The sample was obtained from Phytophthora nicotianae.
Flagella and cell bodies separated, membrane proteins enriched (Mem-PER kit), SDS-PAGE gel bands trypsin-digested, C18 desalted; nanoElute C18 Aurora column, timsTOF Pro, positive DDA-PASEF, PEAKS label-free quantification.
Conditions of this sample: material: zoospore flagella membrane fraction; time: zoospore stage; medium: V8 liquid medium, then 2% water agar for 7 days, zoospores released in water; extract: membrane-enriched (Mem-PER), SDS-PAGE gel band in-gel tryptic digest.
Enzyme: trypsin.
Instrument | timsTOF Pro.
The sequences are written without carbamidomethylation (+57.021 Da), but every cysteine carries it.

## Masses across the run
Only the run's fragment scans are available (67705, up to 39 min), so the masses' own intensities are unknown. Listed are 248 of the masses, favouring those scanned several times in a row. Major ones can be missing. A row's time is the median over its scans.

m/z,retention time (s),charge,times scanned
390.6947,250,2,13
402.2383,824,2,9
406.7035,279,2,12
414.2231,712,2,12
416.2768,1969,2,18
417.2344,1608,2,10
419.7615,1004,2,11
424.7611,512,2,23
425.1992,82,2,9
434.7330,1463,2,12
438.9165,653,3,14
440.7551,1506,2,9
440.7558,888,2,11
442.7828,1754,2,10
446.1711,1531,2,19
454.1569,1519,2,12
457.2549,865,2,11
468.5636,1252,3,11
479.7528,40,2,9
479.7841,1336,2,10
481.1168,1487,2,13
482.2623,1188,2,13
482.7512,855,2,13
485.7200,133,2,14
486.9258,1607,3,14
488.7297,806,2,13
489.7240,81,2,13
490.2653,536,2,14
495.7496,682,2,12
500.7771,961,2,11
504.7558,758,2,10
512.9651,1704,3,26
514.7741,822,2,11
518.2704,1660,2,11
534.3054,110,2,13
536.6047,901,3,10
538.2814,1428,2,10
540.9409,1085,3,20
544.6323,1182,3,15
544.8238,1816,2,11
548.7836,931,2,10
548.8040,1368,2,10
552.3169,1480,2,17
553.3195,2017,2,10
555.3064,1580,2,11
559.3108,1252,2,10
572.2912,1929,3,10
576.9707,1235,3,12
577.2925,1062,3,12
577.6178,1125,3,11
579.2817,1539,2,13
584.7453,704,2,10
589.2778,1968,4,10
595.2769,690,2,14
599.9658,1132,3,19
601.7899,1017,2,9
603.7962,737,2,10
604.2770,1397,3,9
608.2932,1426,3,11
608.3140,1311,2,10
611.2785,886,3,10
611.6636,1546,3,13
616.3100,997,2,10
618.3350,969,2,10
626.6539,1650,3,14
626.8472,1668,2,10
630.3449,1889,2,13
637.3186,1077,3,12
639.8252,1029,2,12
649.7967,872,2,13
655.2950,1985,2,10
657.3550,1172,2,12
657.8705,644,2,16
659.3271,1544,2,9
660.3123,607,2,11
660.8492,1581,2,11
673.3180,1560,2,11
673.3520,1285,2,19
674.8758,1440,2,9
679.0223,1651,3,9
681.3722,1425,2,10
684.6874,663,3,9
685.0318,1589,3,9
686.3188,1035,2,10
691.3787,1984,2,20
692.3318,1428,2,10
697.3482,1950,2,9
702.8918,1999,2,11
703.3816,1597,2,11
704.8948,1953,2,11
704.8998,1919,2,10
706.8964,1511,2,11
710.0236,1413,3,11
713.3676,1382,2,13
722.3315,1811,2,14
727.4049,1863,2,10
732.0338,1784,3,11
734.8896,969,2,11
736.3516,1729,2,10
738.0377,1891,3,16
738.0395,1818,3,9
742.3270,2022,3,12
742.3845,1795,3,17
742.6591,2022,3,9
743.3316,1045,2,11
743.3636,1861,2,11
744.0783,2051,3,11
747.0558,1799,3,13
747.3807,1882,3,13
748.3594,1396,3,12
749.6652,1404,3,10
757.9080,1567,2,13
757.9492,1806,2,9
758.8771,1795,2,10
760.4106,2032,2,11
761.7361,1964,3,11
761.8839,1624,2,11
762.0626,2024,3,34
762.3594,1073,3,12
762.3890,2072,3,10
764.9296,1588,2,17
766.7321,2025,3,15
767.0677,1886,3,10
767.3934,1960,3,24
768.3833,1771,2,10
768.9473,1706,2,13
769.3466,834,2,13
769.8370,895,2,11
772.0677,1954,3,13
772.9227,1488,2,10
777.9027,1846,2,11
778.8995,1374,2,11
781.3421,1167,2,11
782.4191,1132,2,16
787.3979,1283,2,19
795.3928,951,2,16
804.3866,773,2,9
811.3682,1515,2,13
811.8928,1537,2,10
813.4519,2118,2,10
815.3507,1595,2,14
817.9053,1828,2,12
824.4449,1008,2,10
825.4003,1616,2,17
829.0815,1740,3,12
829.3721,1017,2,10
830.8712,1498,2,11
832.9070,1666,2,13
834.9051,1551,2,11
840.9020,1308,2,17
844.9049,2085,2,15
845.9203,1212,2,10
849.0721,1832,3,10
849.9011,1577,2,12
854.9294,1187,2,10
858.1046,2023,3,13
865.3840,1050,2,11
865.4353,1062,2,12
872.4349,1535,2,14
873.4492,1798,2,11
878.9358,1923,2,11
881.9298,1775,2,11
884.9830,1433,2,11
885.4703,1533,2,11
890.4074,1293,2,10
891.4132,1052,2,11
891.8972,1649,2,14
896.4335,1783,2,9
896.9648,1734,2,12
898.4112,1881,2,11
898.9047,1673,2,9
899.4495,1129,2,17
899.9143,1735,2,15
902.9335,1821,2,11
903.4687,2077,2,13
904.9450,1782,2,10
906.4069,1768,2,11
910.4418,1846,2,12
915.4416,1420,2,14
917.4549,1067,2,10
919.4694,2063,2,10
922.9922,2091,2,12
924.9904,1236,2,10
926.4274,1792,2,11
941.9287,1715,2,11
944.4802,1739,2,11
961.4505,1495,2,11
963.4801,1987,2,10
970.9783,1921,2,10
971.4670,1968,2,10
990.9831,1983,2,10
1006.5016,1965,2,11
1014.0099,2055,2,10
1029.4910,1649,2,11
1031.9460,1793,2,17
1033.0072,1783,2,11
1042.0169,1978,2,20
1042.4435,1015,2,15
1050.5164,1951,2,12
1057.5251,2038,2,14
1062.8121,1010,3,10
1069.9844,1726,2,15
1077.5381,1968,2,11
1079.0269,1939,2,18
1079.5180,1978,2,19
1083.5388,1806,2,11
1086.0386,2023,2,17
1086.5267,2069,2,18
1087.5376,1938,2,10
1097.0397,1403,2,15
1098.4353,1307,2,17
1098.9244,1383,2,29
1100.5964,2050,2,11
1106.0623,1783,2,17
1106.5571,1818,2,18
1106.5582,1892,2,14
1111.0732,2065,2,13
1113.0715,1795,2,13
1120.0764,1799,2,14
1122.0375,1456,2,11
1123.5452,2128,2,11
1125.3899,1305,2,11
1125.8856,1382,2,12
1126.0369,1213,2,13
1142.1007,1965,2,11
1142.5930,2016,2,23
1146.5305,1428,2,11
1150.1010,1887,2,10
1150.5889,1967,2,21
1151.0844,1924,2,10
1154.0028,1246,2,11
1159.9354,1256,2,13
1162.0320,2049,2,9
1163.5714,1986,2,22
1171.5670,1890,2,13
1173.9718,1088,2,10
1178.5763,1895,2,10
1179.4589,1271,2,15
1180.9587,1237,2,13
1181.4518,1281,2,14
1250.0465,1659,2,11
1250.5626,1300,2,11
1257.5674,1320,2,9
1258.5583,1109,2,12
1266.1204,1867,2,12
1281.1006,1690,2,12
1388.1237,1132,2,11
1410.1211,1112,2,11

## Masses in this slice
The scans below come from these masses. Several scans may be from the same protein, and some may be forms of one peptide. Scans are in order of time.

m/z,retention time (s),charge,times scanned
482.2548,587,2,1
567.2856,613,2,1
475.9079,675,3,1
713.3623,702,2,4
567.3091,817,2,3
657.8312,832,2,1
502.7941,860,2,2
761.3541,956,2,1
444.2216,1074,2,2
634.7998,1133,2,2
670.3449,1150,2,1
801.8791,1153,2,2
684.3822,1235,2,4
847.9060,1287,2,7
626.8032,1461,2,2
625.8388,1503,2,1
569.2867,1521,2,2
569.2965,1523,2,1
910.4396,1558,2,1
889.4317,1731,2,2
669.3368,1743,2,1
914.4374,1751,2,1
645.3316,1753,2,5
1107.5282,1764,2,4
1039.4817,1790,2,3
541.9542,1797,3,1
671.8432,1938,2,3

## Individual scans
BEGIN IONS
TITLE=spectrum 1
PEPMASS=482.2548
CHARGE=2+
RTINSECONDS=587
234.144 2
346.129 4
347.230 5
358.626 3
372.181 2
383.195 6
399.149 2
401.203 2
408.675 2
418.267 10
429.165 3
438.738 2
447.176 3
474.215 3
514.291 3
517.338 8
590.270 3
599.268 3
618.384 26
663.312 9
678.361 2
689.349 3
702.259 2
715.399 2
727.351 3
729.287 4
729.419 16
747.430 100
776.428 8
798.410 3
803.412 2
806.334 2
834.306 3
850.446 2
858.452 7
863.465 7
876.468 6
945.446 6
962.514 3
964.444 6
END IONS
Interpreted peaks:
* 234.144 = y2
* 346.129 = b3
* 347.230 = y3
* 401.203 = int(ETVA)
* 418.267 = y4
* 429.165 = b4-H2O
* 438.738 = y8²⁺
* 447.176 = b4
* 517.338 = y5
* 599.268 = b6-H2O
* 618.384 = y6
* 729.419 = y7-H2O
* 747.430 = y7
* 858.452 = y8-H2O
* 876.468 = y8
Match: SEETVALSK - confident
From: Ca2:Cation Antiporter (CaCA) Family (AM587_10016636, W2JHB8)

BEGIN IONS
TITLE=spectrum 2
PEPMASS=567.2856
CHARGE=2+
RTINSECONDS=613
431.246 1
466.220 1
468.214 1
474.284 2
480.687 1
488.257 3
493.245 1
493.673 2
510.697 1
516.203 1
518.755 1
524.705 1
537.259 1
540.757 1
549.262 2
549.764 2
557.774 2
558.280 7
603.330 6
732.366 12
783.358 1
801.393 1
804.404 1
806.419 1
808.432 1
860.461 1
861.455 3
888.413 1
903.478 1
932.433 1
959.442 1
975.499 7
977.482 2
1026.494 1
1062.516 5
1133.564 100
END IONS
Interpreted peaks:
* 474.284 = y3
* 488.257 = y7²⁺
* 558.280 = prec-H2O²⁺
* 603.330 = y4
* 732.366 = y5
* 860.461 = y6
* 959.442 = b8
* 975.499 = y7
* 1062.516 = y8
* 1133.564 = prec
Match: ASDKEEWIR - confident
From: WD repeat protein 35 (AM587_10007247, A0A0W8CS51)

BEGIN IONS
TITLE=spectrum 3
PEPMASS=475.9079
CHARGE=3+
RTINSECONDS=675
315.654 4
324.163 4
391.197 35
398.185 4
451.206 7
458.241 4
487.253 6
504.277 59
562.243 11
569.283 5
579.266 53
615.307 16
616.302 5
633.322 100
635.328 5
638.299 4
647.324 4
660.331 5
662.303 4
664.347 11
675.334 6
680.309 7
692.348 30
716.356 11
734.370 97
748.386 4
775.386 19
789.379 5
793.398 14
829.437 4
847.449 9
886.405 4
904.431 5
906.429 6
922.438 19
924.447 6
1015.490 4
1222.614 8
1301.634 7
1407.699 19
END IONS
Interpreted peaks:
* 391.197 = y3
* 451.206 = b4
* 487.253 = y4-NH3
* 504.277 = y4
* 562.243 = b5-NH3
* 579.266 = b5
* 615.307 = y5-H2O
* 616.302 = y5-NH3
* 633.322 = y5
* 692.348 = b6
* 716.356 = y6-H2O
* 734.370 = y6
* 775.386 = b7-H2O
* 793.398 = b7
* 829.437 = y7-H2O
* 847.449 = y7
* 904.431 = b8-H2O
* 922.438 = b8
* 1222.614 = y10-H2O
Match: ANHQQLTELTDR - confident
From: Syntaxin-12 (AM587_10015980, W2LKZ6)

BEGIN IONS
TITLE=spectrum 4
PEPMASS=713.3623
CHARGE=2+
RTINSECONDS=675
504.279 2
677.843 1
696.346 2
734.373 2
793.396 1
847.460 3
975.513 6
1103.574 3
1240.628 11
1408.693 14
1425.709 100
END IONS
Same neutral mass as scan 3, in a different charge state and at about the same time. Recurring here: that scan's b7, y4, y6 and y7.
Interpreted peaks:
* 504.279 = y4
* 677.843 = y11²⁺
* 734.373 = y6
* 793.396 = b7
* 847.460 = y7
* 975.513 = y8
* 1103.574 = y9
* 1240.628 = y10
* 1425.709 = prec
Match: ANHQQLTELTDR - confident
From: Syntaxin-12 (AM587_10015980, W2LKZ6)

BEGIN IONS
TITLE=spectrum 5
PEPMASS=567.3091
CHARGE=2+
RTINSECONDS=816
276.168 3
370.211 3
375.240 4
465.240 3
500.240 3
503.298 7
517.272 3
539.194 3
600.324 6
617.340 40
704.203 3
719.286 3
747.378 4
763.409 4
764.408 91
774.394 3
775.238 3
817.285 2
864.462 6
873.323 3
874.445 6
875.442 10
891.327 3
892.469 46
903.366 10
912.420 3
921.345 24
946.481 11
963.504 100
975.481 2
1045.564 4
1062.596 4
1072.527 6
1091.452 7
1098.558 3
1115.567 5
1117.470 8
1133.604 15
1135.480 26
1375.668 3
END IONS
Interpreted peaks:
* 276.168 = y2
* 370.211 = b4
* 375.240 = y3
* 503.298 = y4
* 617.340 = y5
* 747.378 = y6-NH3
* 764.408 = y6
* 875.442 = y7-NH3
* 892.469 = y7
* 946.481 = y8-NH3
* 963.504 = y8
Match: AVAQFNQVTR - confident
From: Syntaxin-12 (AM587_10015980, W2LKZ6)

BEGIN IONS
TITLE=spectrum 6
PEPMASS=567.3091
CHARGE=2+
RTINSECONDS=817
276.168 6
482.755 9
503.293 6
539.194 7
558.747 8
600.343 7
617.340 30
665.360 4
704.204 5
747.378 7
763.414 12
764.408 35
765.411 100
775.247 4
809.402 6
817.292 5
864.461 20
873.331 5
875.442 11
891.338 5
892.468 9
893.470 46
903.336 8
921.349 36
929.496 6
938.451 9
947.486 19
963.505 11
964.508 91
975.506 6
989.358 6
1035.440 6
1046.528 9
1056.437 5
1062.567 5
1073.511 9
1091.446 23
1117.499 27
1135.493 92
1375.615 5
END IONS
The same precursor as scan 5 and at about the same time. Recurring here: scan 5's y2, y4, y5, y6, y7 and y8.
Interpreted peaks:
* 276.168 = y2
* 503.293 = y4
* 617.340 = y5
* 747.378 = y6-NH3
* 764.408 = y6
* 875.442 = y7-NH3
* 892.468 = y7
* 963.505 = y8
* 1062.567 = y9
Match: AVAQFNQVTR - confident
From: Syntaxin-12 (AM587_10015980, W2LKZ6)

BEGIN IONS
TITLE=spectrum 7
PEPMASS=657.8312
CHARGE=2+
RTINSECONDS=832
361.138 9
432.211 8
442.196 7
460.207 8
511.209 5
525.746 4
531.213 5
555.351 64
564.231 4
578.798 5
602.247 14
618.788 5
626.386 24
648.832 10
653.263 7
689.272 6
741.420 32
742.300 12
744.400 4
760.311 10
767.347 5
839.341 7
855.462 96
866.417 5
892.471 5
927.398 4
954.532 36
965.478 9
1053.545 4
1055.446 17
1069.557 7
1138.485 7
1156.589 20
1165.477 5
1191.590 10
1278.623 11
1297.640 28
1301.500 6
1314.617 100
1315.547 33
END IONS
Interpreted peaks:
* 361.138 = b4
* 432.211 = a5
* 442.196 = b5-H2O
* 460.207 = b5
* 555.351 = y5
* 578.798 = y11²⁺
* 626.386 = y6
* 648.832 = prec-H2O²⁺
* 689.272 = b7
* 741.420 = y7
* 742.300 = b8-H2O
* 760.311 = b8
* 839.341 = b9-H2O
* 855.462 = y8
* 954.532 = y9
* 1069.557 = y10
* 1156.589 = y11
Match: SASDVNDAPPTLK - confident
From: Ca2:Cation Antiporter (CaCA) Family (AM587_10016636, W2JHB8)

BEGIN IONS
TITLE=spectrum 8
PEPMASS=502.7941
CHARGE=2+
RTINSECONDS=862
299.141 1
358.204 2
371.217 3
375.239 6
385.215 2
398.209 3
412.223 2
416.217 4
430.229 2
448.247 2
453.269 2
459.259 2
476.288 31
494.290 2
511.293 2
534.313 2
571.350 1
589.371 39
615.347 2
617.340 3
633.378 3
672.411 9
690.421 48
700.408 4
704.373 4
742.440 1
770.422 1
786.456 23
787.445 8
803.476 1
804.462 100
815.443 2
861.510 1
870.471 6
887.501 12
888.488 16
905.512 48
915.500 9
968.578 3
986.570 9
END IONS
Interpreted peaks:
* 375.239 = y3
* 398.209 = b4-H2O
* 416.217 = b4
* 459.259 = y4-NH3
* 476.288 = y4
* 511.293 = b5-H2O
* 589.371 = y5
* 672.411 = y6-H2O
* 690.421 = y6
* 786.456 = y7-H2O
* 787.445 = y7-NH3
* 804.462 = y7
* 887.501 = y8-H2O
* 888.488 = y8-NH3
* 905.512 = y8
Match: VTNTLTLSR - confident
From: Ca2:Cation Antiporter (CaCA) Family (AM587_10016636, W2JHB8)

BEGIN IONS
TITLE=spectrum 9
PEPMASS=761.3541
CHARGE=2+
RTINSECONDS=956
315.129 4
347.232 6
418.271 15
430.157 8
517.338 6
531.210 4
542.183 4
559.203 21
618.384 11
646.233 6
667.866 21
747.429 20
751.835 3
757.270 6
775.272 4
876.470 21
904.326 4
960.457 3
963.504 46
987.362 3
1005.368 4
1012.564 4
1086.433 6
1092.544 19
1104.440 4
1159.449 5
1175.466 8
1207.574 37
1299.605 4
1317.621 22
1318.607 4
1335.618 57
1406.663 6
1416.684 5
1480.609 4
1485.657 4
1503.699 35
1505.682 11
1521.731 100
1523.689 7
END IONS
Relative to scan 1, this peptide measures about 558.20 Da heavier. Shared peaks include that scan's y3, y4, y5, y6, y7 and y8. Moved by the same mass: scan 1's b3 to 904.326 (b8 here), b4 to 1005.368 (b9 here).
Interpreted peaks:
* 315.129 = b3
* 347.232 = y3
* 418.271 = y4
* 430.157 = b4
* 517.338 = y5
* 531.210 = a5
* 542.183 = b5-NH3
* 559.203 = b5
* 618.384 = y6
* 646.233 = b6
* 747.429 = y7
* 757.270 = b7-H2O
* 775.272 = b7
* 876.470 = y8
* 904.326 = b8
* 963.504 = y9
* 987.362 = b9-H2O
* 1005.368 = b9
* 1086.433 = b10-H2O
* 1092.544 = y10
* 1104.440 = b10
* 1175.466 = b11
* 1207.574 = y11
* 1317.621 = y12-H2O
* 1318.607 = y12-NH3
* 1335.618 = y12
* 1406.663 = y13
Match: DAQDESEETVALSK - confident
From: Ca2:Cation Antiporter (CaCA) Family (AM587_10016636, W2JHB8)

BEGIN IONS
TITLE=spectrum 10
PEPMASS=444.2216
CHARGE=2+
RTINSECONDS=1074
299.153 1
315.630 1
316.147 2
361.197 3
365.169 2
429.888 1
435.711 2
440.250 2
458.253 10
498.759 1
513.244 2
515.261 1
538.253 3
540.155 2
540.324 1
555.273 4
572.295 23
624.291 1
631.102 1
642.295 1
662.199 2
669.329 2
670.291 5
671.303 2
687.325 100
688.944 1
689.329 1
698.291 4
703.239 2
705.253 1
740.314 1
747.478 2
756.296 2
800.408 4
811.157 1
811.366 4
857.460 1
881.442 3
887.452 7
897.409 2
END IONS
Interpreted peaks:
* 316.147 = b3
* 361.197 = y2
* 435.711 = prec-NH3²⁺
* 458.253 = y3
* 555.273 = y4-NH3
* 572.295 = y4
* 670.291 = y5-NH3
* 687.325 = y5
* 800.408 = y6
Match: SLDNPWR - confident
From: WD repeat protein 35 (AM587_10007247, A0A0W8CS51)

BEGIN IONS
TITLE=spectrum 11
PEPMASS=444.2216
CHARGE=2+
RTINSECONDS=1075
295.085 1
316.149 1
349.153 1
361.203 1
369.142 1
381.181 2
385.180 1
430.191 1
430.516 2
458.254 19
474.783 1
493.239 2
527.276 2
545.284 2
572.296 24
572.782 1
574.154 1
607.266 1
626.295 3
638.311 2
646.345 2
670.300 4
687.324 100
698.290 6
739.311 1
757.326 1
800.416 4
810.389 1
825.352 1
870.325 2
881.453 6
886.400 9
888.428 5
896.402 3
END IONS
The same precursor as scan 10 and at about the same time. Recurring here: that scan's b3, y2, y3, y4, y5 and y6.
Interpreted peaks:
* 316.149 = b3
* 361.203 = y2
* 430.191 = b4
* 458.254 = y3
* 572.296 = y4
* 670.300 = y5-NH3
* 687.324 = y5
* 800.416 = y6
Match: SLDNPWR - confident
From: WD repeat protein 35 (AM587_10007247, A0A0W8CS51)

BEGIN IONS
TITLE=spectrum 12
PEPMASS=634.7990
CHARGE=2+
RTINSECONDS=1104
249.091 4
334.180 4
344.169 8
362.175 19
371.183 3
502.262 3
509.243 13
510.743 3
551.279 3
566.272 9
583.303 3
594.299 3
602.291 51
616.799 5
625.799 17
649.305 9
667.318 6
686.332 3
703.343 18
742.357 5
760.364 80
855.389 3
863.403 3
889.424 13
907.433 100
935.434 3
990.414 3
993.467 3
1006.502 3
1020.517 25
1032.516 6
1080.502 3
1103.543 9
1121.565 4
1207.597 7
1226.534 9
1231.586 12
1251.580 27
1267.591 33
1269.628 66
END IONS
Interpreted peaks:
* 249.091 = b2
* 334.180 = a3
* 344.169 = b3-H2O
* 362.175 = b3
* 509.243 = b4
* 566.272 = b5
* 602.291 = y5
* 625.799 = prec-H2O²⁺
* 649.305 = b6-H2O
* 667.318 = b6
* 703.343 = y6
* 742.357 = y7-H2O
* 760.364 = y7
* 889.424 = y8-H2O
* 907.433 = y8
* 990.414 = b9-NH3
* 1020.517 = y9
* 1103.543 = y10-H2O
* 1121.565 = y10
Match: M[Oxidation]TLFGTPQDSR - confident
From: Syntaxin-12 (AM587_10015980, W2LKZ6)

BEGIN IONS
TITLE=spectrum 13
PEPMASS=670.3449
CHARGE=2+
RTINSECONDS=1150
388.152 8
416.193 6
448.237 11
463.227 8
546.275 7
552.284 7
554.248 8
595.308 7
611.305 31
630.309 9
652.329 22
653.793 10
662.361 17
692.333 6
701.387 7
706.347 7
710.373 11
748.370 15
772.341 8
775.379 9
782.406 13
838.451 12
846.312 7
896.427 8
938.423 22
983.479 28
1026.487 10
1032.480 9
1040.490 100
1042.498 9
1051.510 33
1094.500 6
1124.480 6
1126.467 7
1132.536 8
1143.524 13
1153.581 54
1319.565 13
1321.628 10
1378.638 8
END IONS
Interpreted peaks:
* 448.237 = y4
* 611.305 = y5
* 630.309 = b7
* 710.373 = y6
* 896.427 = y8
* 983.479 = y9
* 1040.490 = y10
* 1153.581 = y11
Match: VSIGSDAVYTAEK - confident
From: Imidazole glycerol phosphate synthase hisHF (AM587_10011797, W2FRF3)

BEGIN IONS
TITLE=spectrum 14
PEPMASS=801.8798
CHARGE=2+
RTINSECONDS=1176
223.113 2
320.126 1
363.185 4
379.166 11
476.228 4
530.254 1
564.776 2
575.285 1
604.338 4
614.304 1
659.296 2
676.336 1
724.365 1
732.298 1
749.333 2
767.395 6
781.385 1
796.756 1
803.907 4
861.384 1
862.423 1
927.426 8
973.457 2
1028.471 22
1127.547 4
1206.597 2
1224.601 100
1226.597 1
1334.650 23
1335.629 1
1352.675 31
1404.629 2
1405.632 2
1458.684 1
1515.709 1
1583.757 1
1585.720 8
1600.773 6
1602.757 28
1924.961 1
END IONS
Interpreted peaks:
* 223.113 = a2
* 363.185 = y3
* 379.166 = b3
* 575.285 = b5
* 604.338 = y5
* 659.296 = b6-NH3
* 676.336 = b6
* 749.333 = int(PVTCYQ)
* 767.395 = y6
* 927.426 = y7
* 1028.471 = y8
* 1127.547 = y9
* 1206.597 = y10-H2O
* 1224.601 = y10
* 1334.650 = y11-H2O
* 1335.629 = y11-NH3
* 1352.675 = y11
* 1515.709 = y12
* 1602.757 = prec
Match: SYQPVTCYQISEK - confident
From: WD repeat protein 35 (AM587_10007247, A0A0W8CS51)

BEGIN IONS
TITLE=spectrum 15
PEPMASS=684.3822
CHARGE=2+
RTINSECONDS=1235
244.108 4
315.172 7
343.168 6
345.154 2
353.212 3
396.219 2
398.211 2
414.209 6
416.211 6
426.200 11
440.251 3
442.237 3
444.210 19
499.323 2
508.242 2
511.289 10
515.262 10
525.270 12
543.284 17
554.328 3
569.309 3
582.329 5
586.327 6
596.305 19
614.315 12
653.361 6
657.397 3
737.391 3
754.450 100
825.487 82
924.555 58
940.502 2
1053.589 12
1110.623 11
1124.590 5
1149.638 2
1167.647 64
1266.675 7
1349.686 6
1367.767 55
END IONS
Interpreted peaks:
* 315.172 = b4
* 426.200 = b5-H2O
* 440.251 = int(PASAL)
* 444.210 = b5
* 499.323 = y5
* 511.289 = int(PASALA)
* 525.270 = b6-H2O
* 543.284 = b6
* 596.305 = b7-H2O
* 614.315 = b7
* 657.397 = y7
* 754.450 = y8
* 825.487 = y9
* 924.555 = y10
* 1053.589 = y11
* 1110.623 = y12
* 1124.590 = b13
* 1149.638 = y13-H2O
* 1167.647 = y13
* 1367.767 = prec
Match: TVGGEVAPASALAPK - confident
From: 60S ribosomal protein L12 (AM587_10011388, W2JZT4)

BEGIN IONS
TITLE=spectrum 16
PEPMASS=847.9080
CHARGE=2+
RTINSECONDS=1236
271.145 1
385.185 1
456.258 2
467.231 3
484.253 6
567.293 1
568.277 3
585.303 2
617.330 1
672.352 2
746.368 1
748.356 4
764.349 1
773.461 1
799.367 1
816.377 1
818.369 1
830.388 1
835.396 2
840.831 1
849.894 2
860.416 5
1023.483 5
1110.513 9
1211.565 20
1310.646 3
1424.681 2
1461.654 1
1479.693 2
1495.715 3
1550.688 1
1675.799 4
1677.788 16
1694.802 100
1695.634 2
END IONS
Interpreted peaks:
* 271.145 = b3
* 385.185 = b4
* 456.258 = a5
* 467.231 = b5-NH3
* 484.253 = b5
* 567.293 = b6-H2O
* 568.277 = b6-NH3
* 585.303 = b6
* 617.330 = y5
* 746.368 = y6
* 748.356 = y13²⁺
* 818.369 = b8-NH3
* 835.396 = b8
* 860.416 = y7
* 1023.483 = y8
* 1110.513 = y9
* 1211.565 = y10
* 1310.646 = y11
* 1424.681 = y12
* 1495.715 = y13
* 1694.802 = prec
Match: AQANVTSYNEDDLVR - confident
From: Syntaxin-12 (AM587_10015980, W2LKZ6)

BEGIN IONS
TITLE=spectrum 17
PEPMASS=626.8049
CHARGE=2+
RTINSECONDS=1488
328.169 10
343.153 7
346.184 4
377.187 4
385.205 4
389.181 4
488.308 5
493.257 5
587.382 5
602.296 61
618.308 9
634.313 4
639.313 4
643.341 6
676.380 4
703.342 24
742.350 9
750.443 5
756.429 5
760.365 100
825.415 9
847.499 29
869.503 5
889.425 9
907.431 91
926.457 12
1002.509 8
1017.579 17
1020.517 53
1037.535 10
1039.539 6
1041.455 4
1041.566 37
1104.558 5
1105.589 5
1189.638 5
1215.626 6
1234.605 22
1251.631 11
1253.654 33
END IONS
Compared with scan 12, the neutral mass is about 15.99 Da lighter. Recurring here: that scan's y5, y6, y7, y8 and y9. Moved by the same mass: scan 12's b3 to 346.184, b4 to 493.257.
Interpreted peaks:
* 328.169 = b3-H2O
* 346.184 = b3
* 377.187 = y3
* 493.257 = b4
* 602.296 = y5
* 703.342 = y6
* 742.350 = y7-H2O
* 760.365 = y7
* 889.425 = y8-H2O
* 907.431 = y8
* 1002.509 = y9-H2O
* 1020.517 = y9
* 1104.558 = y10-NH3
Match: MTLFGTPQDSR - confident
From: Syntaxin-12 (AM587_10015980, W2LKZ6)

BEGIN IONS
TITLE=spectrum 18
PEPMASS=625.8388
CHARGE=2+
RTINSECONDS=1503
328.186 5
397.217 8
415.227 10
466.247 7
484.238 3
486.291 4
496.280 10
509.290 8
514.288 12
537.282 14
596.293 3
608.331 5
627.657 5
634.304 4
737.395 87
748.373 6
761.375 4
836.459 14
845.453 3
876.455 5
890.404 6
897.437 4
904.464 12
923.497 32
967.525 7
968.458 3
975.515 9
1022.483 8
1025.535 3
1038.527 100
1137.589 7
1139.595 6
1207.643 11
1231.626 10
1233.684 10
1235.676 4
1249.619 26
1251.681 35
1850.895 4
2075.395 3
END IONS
Interpreted peaks:
* 328.186 = b3
* 415.227 = b4
* 466.247 = y3
* 486.291 = a5
* 496.280 = b5-H2O
* 514.288 = b5
* 537.282 = y4
* 737.395 = y6
* 836.459 = y7
* 923.497 = y8
* 1038.527 = y9
* 1137.589 = y10
Match: IVDSVLSAYQR - confident
From: WD repeat protein 35 (AM587_10007247, A0A0W8CS51)

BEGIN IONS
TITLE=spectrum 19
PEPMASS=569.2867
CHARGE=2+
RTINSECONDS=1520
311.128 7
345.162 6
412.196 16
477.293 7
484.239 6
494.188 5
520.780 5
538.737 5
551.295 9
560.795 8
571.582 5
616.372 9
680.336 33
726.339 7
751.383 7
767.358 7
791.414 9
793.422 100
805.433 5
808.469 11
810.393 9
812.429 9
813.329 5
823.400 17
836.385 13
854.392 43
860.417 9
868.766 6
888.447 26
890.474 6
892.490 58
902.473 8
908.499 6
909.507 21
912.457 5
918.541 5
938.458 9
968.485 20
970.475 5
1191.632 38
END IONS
Interpreted peaks:
* 345.162 = b3
* 551.295 = y4
* 680.336 = y5
* 793.422 = y6
* 892.490 = y7
Match: NMVIEFQTR - leaning
From: WD repeat protein 35 (AM587_10007247, A0A0W8CS51), if the peptide is right

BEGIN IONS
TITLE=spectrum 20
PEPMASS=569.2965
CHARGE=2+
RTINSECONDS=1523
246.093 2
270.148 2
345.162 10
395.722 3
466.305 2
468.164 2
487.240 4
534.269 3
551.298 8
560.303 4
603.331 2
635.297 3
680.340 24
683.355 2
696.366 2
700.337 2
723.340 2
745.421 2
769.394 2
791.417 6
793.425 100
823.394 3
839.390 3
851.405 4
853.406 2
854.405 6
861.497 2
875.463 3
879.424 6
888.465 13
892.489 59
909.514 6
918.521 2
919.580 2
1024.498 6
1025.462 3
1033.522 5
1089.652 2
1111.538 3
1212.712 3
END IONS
Interpreted peaks:
* 246.093 = b2
* 345.162 = b3
* 534.269 = y4-NH3
* 551.298 = y4
* 680.340 = y5
* 793.425 = y6
* 875.463 = y7-NH3
* 892.489 = y7
Match: NMVIEFQTR - leaning
From: WD repeat protein 35 (AM587_10007247, A0A0W8CS51), if the peptide is right

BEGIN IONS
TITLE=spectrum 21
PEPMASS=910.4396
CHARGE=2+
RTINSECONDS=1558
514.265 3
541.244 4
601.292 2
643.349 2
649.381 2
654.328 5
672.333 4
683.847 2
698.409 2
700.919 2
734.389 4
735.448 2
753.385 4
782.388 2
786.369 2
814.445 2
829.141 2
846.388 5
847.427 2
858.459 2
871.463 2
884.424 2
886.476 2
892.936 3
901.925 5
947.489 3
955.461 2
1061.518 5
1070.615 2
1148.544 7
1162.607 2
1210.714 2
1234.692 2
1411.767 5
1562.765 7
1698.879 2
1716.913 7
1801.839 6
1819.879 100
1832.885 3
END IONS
Interpreted peaks:
* 541.244 = b5-H2O
* 654.328 = b6-H2O
* 672.333 = b6
* 753.385 = y13²⁺
* 847.427 = y7
* 901.925 = prec-NH3²⁺
* 955.461 = b9-H2O
* 1061.518 = y9
* 1148.544 = y10
* 1562.765 = y14
* 1819.879 = prec
Match: EQGPFLSDVNETQEVK - fairly confident
From: Peroxiredoxin protein (AM587_10011942, A0A0W8DTQ8)

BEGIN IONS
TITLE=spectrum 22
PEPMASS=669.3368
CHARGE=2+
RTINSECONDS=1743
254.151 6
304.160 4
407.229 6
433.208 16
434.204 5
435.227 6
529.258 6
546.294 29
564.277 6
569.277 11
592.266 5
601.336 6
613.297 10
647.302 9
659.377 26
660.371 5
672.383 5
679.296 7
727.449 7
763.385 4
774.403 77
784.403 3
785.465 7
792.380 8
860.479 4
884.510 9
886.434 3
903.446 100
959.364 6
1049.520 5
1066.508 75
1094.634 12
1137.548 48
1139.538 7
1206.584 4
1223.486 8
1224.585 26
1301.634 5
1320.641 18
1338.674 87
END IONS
Interpreted peaks:
* 254.151 = b3-H2O
* 304.160 = y2
* 407.229 = a4
* 433.208 = y3
* 435.227 = b4
* 529.258 = y4-NH3
* 546.294 = y4
* 564.277 = b5
* 569.277 = y9²⁺
* 659.377 = y5
* 679.296 = b6
* 774.403 = y6
* 792.380 = b7
* 903.446 = y7
* 1066.508 = y8
* 1137.548 = y9
* 1206.584 = y10-H2O
* 1224.585 = y10
Match: LSAYEDILEER - confident
From: WD repeat protein 35 (AM587_10007247, A0A0W8CS51)

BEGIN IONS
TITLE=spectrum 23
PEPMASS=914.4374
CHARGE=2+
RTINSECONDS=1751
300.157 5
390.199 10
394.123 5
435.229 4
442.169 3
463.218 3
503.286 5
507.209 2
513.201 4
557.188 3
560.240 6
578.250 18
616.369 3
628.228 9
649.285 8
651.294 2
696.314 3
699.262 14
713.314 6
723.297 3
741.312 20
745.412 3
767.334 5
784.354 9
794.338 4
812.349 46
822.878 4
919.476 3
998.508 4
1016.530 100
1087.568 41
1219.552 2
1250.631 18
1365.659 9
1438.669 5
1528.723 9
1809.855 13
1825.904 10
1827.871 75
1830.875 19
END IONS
Interpreted peaks:
* 300.157 = b3
* 390.199 = y3
* 394.123 = int(DYD)
* 435.229 = a4
* 463.218 = b4
* 503.286 = y4
* 507.209 = int(LDYD)
* 513.201 = int(YDYA)
* 557.188 = int(DYDY)
* 560.240 = b5-H2O
* 578.250 = b5
* 616.369 = y5
* 713.314 = a6
* 723.297 = b6-H2O
* 741.312 = b6
* 745.412 = y6
* 784.354 = a7
* 794.338 = b7-H2O
* 812.349 = b7
* 919.476 = y8
* 1016.530 = y9
* 1087.568 = y10
* 1250.631 = y11
* 1365.659 = y12
* 1438.669 = b13
* 1528.723 = y13
* 1827.871 = prec
Match: ALDYDYAPSSELIENK - confident
From: WD repeat protein 35 (AM587_10007247, A0A0W8CS51)

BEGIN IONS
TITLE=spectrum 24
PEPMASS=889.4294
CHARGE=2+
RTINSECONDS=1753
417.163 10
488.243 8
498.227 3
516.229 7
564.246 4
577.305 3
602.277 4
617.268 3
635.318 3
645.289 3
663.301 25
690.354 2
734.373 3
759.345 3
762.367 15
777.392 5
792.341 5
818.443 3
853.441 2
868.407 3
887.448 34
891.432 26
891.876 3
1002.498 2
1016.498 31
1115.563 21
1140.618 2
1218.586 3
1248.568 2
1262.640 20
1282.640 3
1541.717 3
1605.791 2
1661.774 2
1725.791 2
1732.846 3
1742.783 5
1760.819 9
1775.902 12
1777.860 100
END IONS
Interpreted peaks:
* 417.163 = b4
* 498.227 = b5-H2O
* 516.229 = b5
* 645.289 = b6-H2O
* 663.301 = b6
* 734.373 = a7
* 762.367 = b7
* 887.448 = y9
* 1016.498 = y10
* 1115.563 = y11
* 1262.640 = y12
* 1661.774 = y16-NH3
* 1777.860 = prec
Match: VSDDVFVEPDVTADAAK - fairly confident
From: Peroxiredoxin protein (AM587_10011942, A0A0W8DTQ8)

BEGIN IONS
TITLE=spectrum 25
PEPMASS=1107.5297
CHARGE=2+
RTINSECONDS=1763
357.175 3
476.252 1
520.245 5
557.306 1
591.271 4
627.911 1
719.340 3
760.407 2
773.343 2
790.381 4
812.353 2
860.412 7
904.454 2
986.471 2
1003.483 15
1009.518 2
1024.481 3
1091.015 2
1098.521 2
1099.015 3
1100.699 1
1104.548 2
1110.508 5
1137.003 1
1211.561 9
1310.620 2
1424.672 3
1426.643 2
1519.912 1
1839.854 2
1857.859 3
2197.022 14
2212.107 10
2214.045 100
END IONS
Against scan 16, the neutral mass is about 519.24 Da heavier. The peaks in common include that scan's y7, y9, y10, y11 and y12. Shifted by that mass: scan 16's b3 to 790.381 (b7 here), b5 to 1003.483 (b9 here), b6 to 1104.548 (b10 here).
Interpreted peaks:
* 357.175 = b3
* 476.252 = int(QIYA)
* 520.245 = b4
* 591.271 = b5
* 719.340 = b6
* 773.343 = b7-NH3
* 790.381 = b7
* 860.412 = y7
* 986.471 = b9-NH3
* 1003.483 = b9
* 1098.521 = prec-H2O²⁺
* 1099.015 = prec-NH3²⁺
* 1104.548 = b10
* 1110.508 = y9
* 1211.561 = y10
* 1310.620 = y11
* 1424.672 = y12
* 1839.854 = y16-H2O
* 1857.859 = y16
* 2214.045 = prec
Match: DQIYAQANVTSYNEDDLVR - confident
From: Syntaxin-12 (AM587_10015980, W2LKZ6)

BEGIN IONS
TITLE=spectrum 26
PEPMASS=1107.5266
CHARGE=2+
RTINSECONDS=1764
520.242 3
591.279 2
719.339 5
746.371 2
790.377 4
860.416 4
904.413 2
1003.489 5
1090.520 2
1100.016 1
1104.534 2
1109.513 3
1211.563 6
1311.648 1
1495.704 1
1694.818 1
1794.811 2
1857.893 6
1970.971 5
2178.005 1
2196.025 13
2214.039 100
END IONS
Same precursor as scan 25 and at about the same time. The peaks in common include scan 25's b5, b6, b7, b9, b10, y7, y10 and y16.
Interpreted peaks:
* 520.242 = b4
* 591.279 = b5
* 719.339 = b6
* 746.371 = y6
* 790.377 = b7
* 860.416 = y7
* 904.413 = b8
* 1003.489 = b9
* 1104.534 = b10
* 1211.563 = y10
* 1495.704 = y13
* 1694.818 = y15
* 1857.893 = y16
* 1970.971 = y17
* 2214.039 = prec
Match: DQIYAQANVTSYNEDDLVR - confident
From: Syntaxin-12 (AM587_10015980, W2LKZ6)

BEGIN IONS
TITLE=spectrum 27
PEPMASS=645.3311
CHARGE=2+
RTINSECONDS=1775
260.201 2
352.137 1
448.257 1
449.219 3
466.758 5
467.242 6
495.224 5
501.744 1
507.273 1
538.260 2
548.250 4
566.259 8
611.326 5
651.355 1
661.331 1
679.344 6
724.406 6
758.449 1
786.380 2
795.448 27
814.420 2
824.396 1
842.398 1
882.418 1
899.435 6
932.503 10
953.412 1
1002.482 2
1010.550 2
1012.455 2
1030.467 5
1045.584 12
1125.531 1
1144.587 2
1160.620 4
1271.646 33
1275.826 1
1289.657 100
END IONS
Interpreted peaks:
* 260.201 = y2
* 352.137 = int(YGM)
* 448.257 = y4
* 466.758 = y8²⁺
* 495.224 = b4
* 548.250 = b5-H2O
* 566.259 = b5
* 611.326 = y5
* 661.331 = b6-H2O
* 679.344 = b6
* 724.406 = y6
* 795.448 = y7
* 824.396 = b7-H2O
* 842.398 = b7
* 899.435 = b8
* 932.503 = y8
* 1002.482 = a9
* 1012.455 = b9-H2O
* 1030.467 = b9
* 1045.584 = y9
* 1125.531 = b10-H2O
* 1160.620 = y10
* 1289.657 = prec
Match: EDLHAIYGMLK - confident
From: Ca2:Cation Antiporter (CaCA) Family (AM587_10016636, W2JHB8)

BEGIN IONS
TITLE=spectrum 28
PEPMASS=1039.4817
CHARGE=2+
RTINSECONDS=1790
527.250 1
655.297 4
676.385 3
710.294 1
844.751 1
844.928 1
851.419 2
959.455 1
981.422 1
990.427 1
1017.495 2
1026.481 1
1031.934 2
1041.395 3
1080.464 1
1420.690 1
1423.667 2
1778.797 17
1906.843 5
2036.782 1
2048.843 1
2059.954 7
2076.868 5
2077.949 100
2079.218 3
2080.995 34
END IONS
Interpreted peaks:
* 655.297 = b6
* 851.419 = b8
* 1423.667 = y12
* 1778.797 = y15
* 2077.949 = prec
Match: GLEPEEPVSSSGYLCYYK - tentative
From: WD repeat protein 35 (AM587_10007247, A0A0W8CS51), if the peptide is right

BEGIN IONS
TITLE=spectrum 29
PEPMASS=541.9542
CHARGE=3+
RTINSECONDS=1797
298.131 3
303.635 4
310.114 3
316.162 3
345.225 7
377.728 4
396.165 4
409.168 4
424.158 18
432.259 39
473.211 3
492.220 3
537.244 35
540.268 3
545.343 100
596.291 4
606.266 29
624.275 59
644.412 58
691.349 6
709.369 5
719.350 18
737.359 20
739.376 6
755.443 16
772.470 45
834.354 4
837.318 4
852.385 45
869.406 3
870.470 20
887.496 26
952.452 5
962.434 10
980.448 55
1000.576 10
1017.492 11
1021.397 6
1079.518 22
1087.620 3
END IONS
Interpreted peaks:
* 303.635 = b6-H2O²⁺
* 310.114 = b3
* 345.225 = y3
* 377.728 = y7-H2O²⁺
* 396.165 = a4
* 424.158 = b4
* 432.259 = y4
* 537.244 = b5
* 540.268 = b10²⁺
* 545.343 = y5
* 606.266 = b6-H2O
* 624.275 = b6
* 644.412 = y6
* 709.369 = a7
* 719.350 = b7-H2O
* 737.359 = b7
* 755.443 = y7-NH3
* 772.470 = y7
* 852.385 = b8
* 870.470 = y8-NH3
* 887.496 = y8
* 952.452 = a9
* 962.434 = b9-H2O
* 980.448 = b9
* 1000.576 = y9
* 1079.518 = b10
* 1087.620 = y10
Match: HDGNLSLDQVISVAR - confident
From: 60S ribosomal protein L12 (AM587_10011388, W2JZT4)

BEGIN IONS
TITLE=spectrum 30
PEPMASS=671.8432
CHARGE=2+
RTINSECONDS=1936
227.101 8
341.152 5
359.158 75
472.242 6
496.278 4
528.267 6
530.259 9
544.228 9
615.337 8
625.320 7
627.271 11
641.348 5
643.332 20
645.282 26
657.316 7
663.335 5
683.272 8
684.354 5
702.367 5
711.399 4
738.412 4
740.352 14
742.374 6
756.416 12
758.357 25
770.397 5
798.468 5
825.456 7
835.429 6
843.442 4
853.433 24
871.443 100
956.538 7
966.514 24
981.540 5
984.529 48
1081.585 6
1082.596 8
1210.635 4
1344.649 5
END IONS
Interpreted peaks:
* 359.158 = y3
* 472.242 = y4
* 496.278 = b5-H2O
* 615.337 = a6
* 625.320 = b6-H2O
* 643.332 = b6
* 663.335 = prec-NH3²⁺
* 738.412 = b7-H2O
* 756.416 = b7
* 853.433 = b8-H2O
* 871.443 = b8
* 956.538 = a9
* 966.514 = b9-H2O
* 984.529 = b9
* 1081.585 = b10
* 1210.635 = b11
Match: LITEGELDIPEN - confident
From: 60S ribosomal protein L12 (AM587_10011388, W2JZT4)

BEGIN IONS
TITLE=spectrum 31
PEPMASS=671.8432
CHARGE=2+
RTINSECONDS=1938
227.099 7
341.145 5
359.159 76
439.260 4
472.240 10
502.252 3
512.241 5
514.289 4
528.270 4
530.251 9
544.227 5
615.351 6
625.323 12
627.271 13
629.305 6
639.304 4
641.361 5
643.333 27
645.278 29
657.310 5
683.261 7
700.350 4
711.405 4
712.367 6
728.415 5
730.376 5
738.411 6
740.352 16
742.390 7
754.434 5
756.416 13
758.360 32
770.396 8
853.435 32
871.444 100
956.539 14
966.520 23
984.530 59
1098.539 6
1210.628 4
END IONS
The same precursor as scan 30 and at about the same time. The peaks in common include that scan's b6, b7, b8, b9, b11, y3 and y4.
Interpreted peaks:
* 341.145 = y3-H2O
* 359.159 = y3
* 439.260 = b4-H2O
* 472.240 = y4
* 514.289 = b5
* 625.323 = b6-H2O
* 643.333 = b6
* 700.350 = y6
* 738.411 = b7-H2O
* 756.416 = b7
* 853.435 = b8-H2O
* 871.444 = b8
* 956.539 = a9
* 966.520 = b9-H2O
* 984.530 = b9
* 1210.628 = b11
Match: LITEGELDIPEN - confident
From: 60S ribosomal protein L12 (AM587_10011388, W2JZT4)

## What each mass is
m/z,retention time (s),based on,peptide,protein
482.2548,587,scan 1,SEETVALSK,Ca2:Cation Antiporter (CaCA) Family (W2JHB8)
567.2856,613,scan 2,ASDKEEWIR,WD repeat protein 35 (A0A0W8CS51)
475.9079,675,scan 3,ANHQQLTELTDR,Syntaxin-12 (W2LKZ6)
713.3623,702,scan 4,ANHQQLTELTDR,Syntaxin-12 (W2LKZ6)
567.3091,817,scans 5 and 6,AVAQFNQVTR,Syntaxin-12 (W2LKZ6)
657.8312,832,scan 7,SASDVNDAPPTLK,Ca2:Cation Antiporter (CaCA) Family (W2JHB8)
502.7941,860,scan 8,VTNTLTLSR,Ca2:Cation Antiporter (CaCA) Family (W2JHB8)
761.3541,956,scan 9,DAQDESEETVALSK,Ca2:Cation Antiporter (CaCA) Family (W2JHB8)
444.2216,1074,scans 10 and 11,SLDNPWR,WD repeat protein 35 (A0A0W8CS51)
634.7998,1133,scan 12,M[Oxidation]TLFGTPQDSR,Syntaxin-12 (W2LKZ6)
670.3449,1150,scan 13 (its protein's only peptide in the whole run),VSIGSDAVYTAEK,Imidazole glycerol phosphate synthase hisHF (W2FRF3) (rests on one peptide)
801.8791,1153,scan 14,SYQPVTCYQISEK,WD repeat protein 35 (A0A0W8CS51)
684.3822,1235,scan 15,TVGGEVAPASALAPK,60S ribosomal protein L12 (W2JZT4)
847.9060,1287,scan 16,AQANVTSYNEDDLVR,Syntaxin-12 (W2LKZ6)
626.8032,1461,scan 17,MTLFGTPQDSR,Syntaxin-12 (W2LKZ6)
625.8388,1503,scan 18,IVDSVLSAYQR,WD repeat protein 35 (A0A0W8CS51)
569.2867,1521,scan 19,NMVIEFQTR (uncertain),"WD repeat protein 35 (A0A0W8CS51), if the peptide is right"
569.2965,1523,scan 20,NMVIEFQTR (uncertain),"WD repeat protein 35 (A0A0W8CS51), if the peptide is right"
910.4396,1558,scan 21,EQGPFLSDVNETQEVK,Peroxiredoxin protein (A0A0W8DTQ8)
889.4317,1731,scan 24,VSDDVFVEPDVTADAAK,Peroxiredoxin protein (A0A0W8DTQ8)
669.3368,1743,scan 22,LSAYEDILEER,WD repeat protein 35 (A0A0W8CS51)
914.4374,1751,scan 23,ALDYDYAPSSELIENK,WD repeat protein 35 (A0A0W8CS51)
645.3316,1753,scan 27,EDLHAIYGMLK,Ca2:Cation Antiporter (CaCA) Family (W2JHB8)
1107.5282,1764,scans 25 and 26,DQIYAQANVTSYNEDDLVR,Syntaxin-12 (W2LKZ6)
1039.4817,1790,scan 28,GLEPEEPVSSSGYLCYYK (uncertain),"WD repeat protein 35 (A0A0W8CS51), if the peptide is right"
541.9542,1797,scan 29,HDGNLSLDQVISVAR,60S ribosomal protein L12 (W2JZT4)
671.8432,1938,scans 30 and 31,LITEGELDIPEN,60S ribosomal protein L12 (W2JZT4)

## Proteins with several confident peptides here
- Scans 1, 7, 8, 9 and 27: 5 peptides of Ca2:Cation Antiporter (CaCA) Family (AM587_10016636, W2JHB8). These scans cover residues 50-73, 229-237 and 264-277 of its 431 residues.
- Scans 2, 10, 11, 14, 18, 22 and 23: 6 peptides of WD repeat protein 35 (AM587_10007247, A0A0W8CS51). These scans cover residues 1040-1046, 1076-1086, 1264-1272, 1288-1303, 1335-1347 and 1587-1597 of its 2064 residues. Scans 19, 20 and 28 may belong here too.
- Scans 3, 4, 5, 6, 12, 16, 17, 25 and 26: 5 peptides of Syntaxin-12 (AM587_10015980, W2LKZ6). These scans cover residues 60-69, 75-97 and 184-202 of its 295 residues.
- Scans 15, 29, 30 and 31: 3 peptides of 60S ribosomal protein L12 (AM587_10011388, W2JZT4). These scans cover residues 17-31, 100-114 and 154-165 of its 165 residues.
- Scans 21 and 24: 2 peptides of Peroxiredoxin protein (AM587_10011942, A0A0W8DTQ8). These scans cover residues 78-93 and 181-197 of its 223 residues.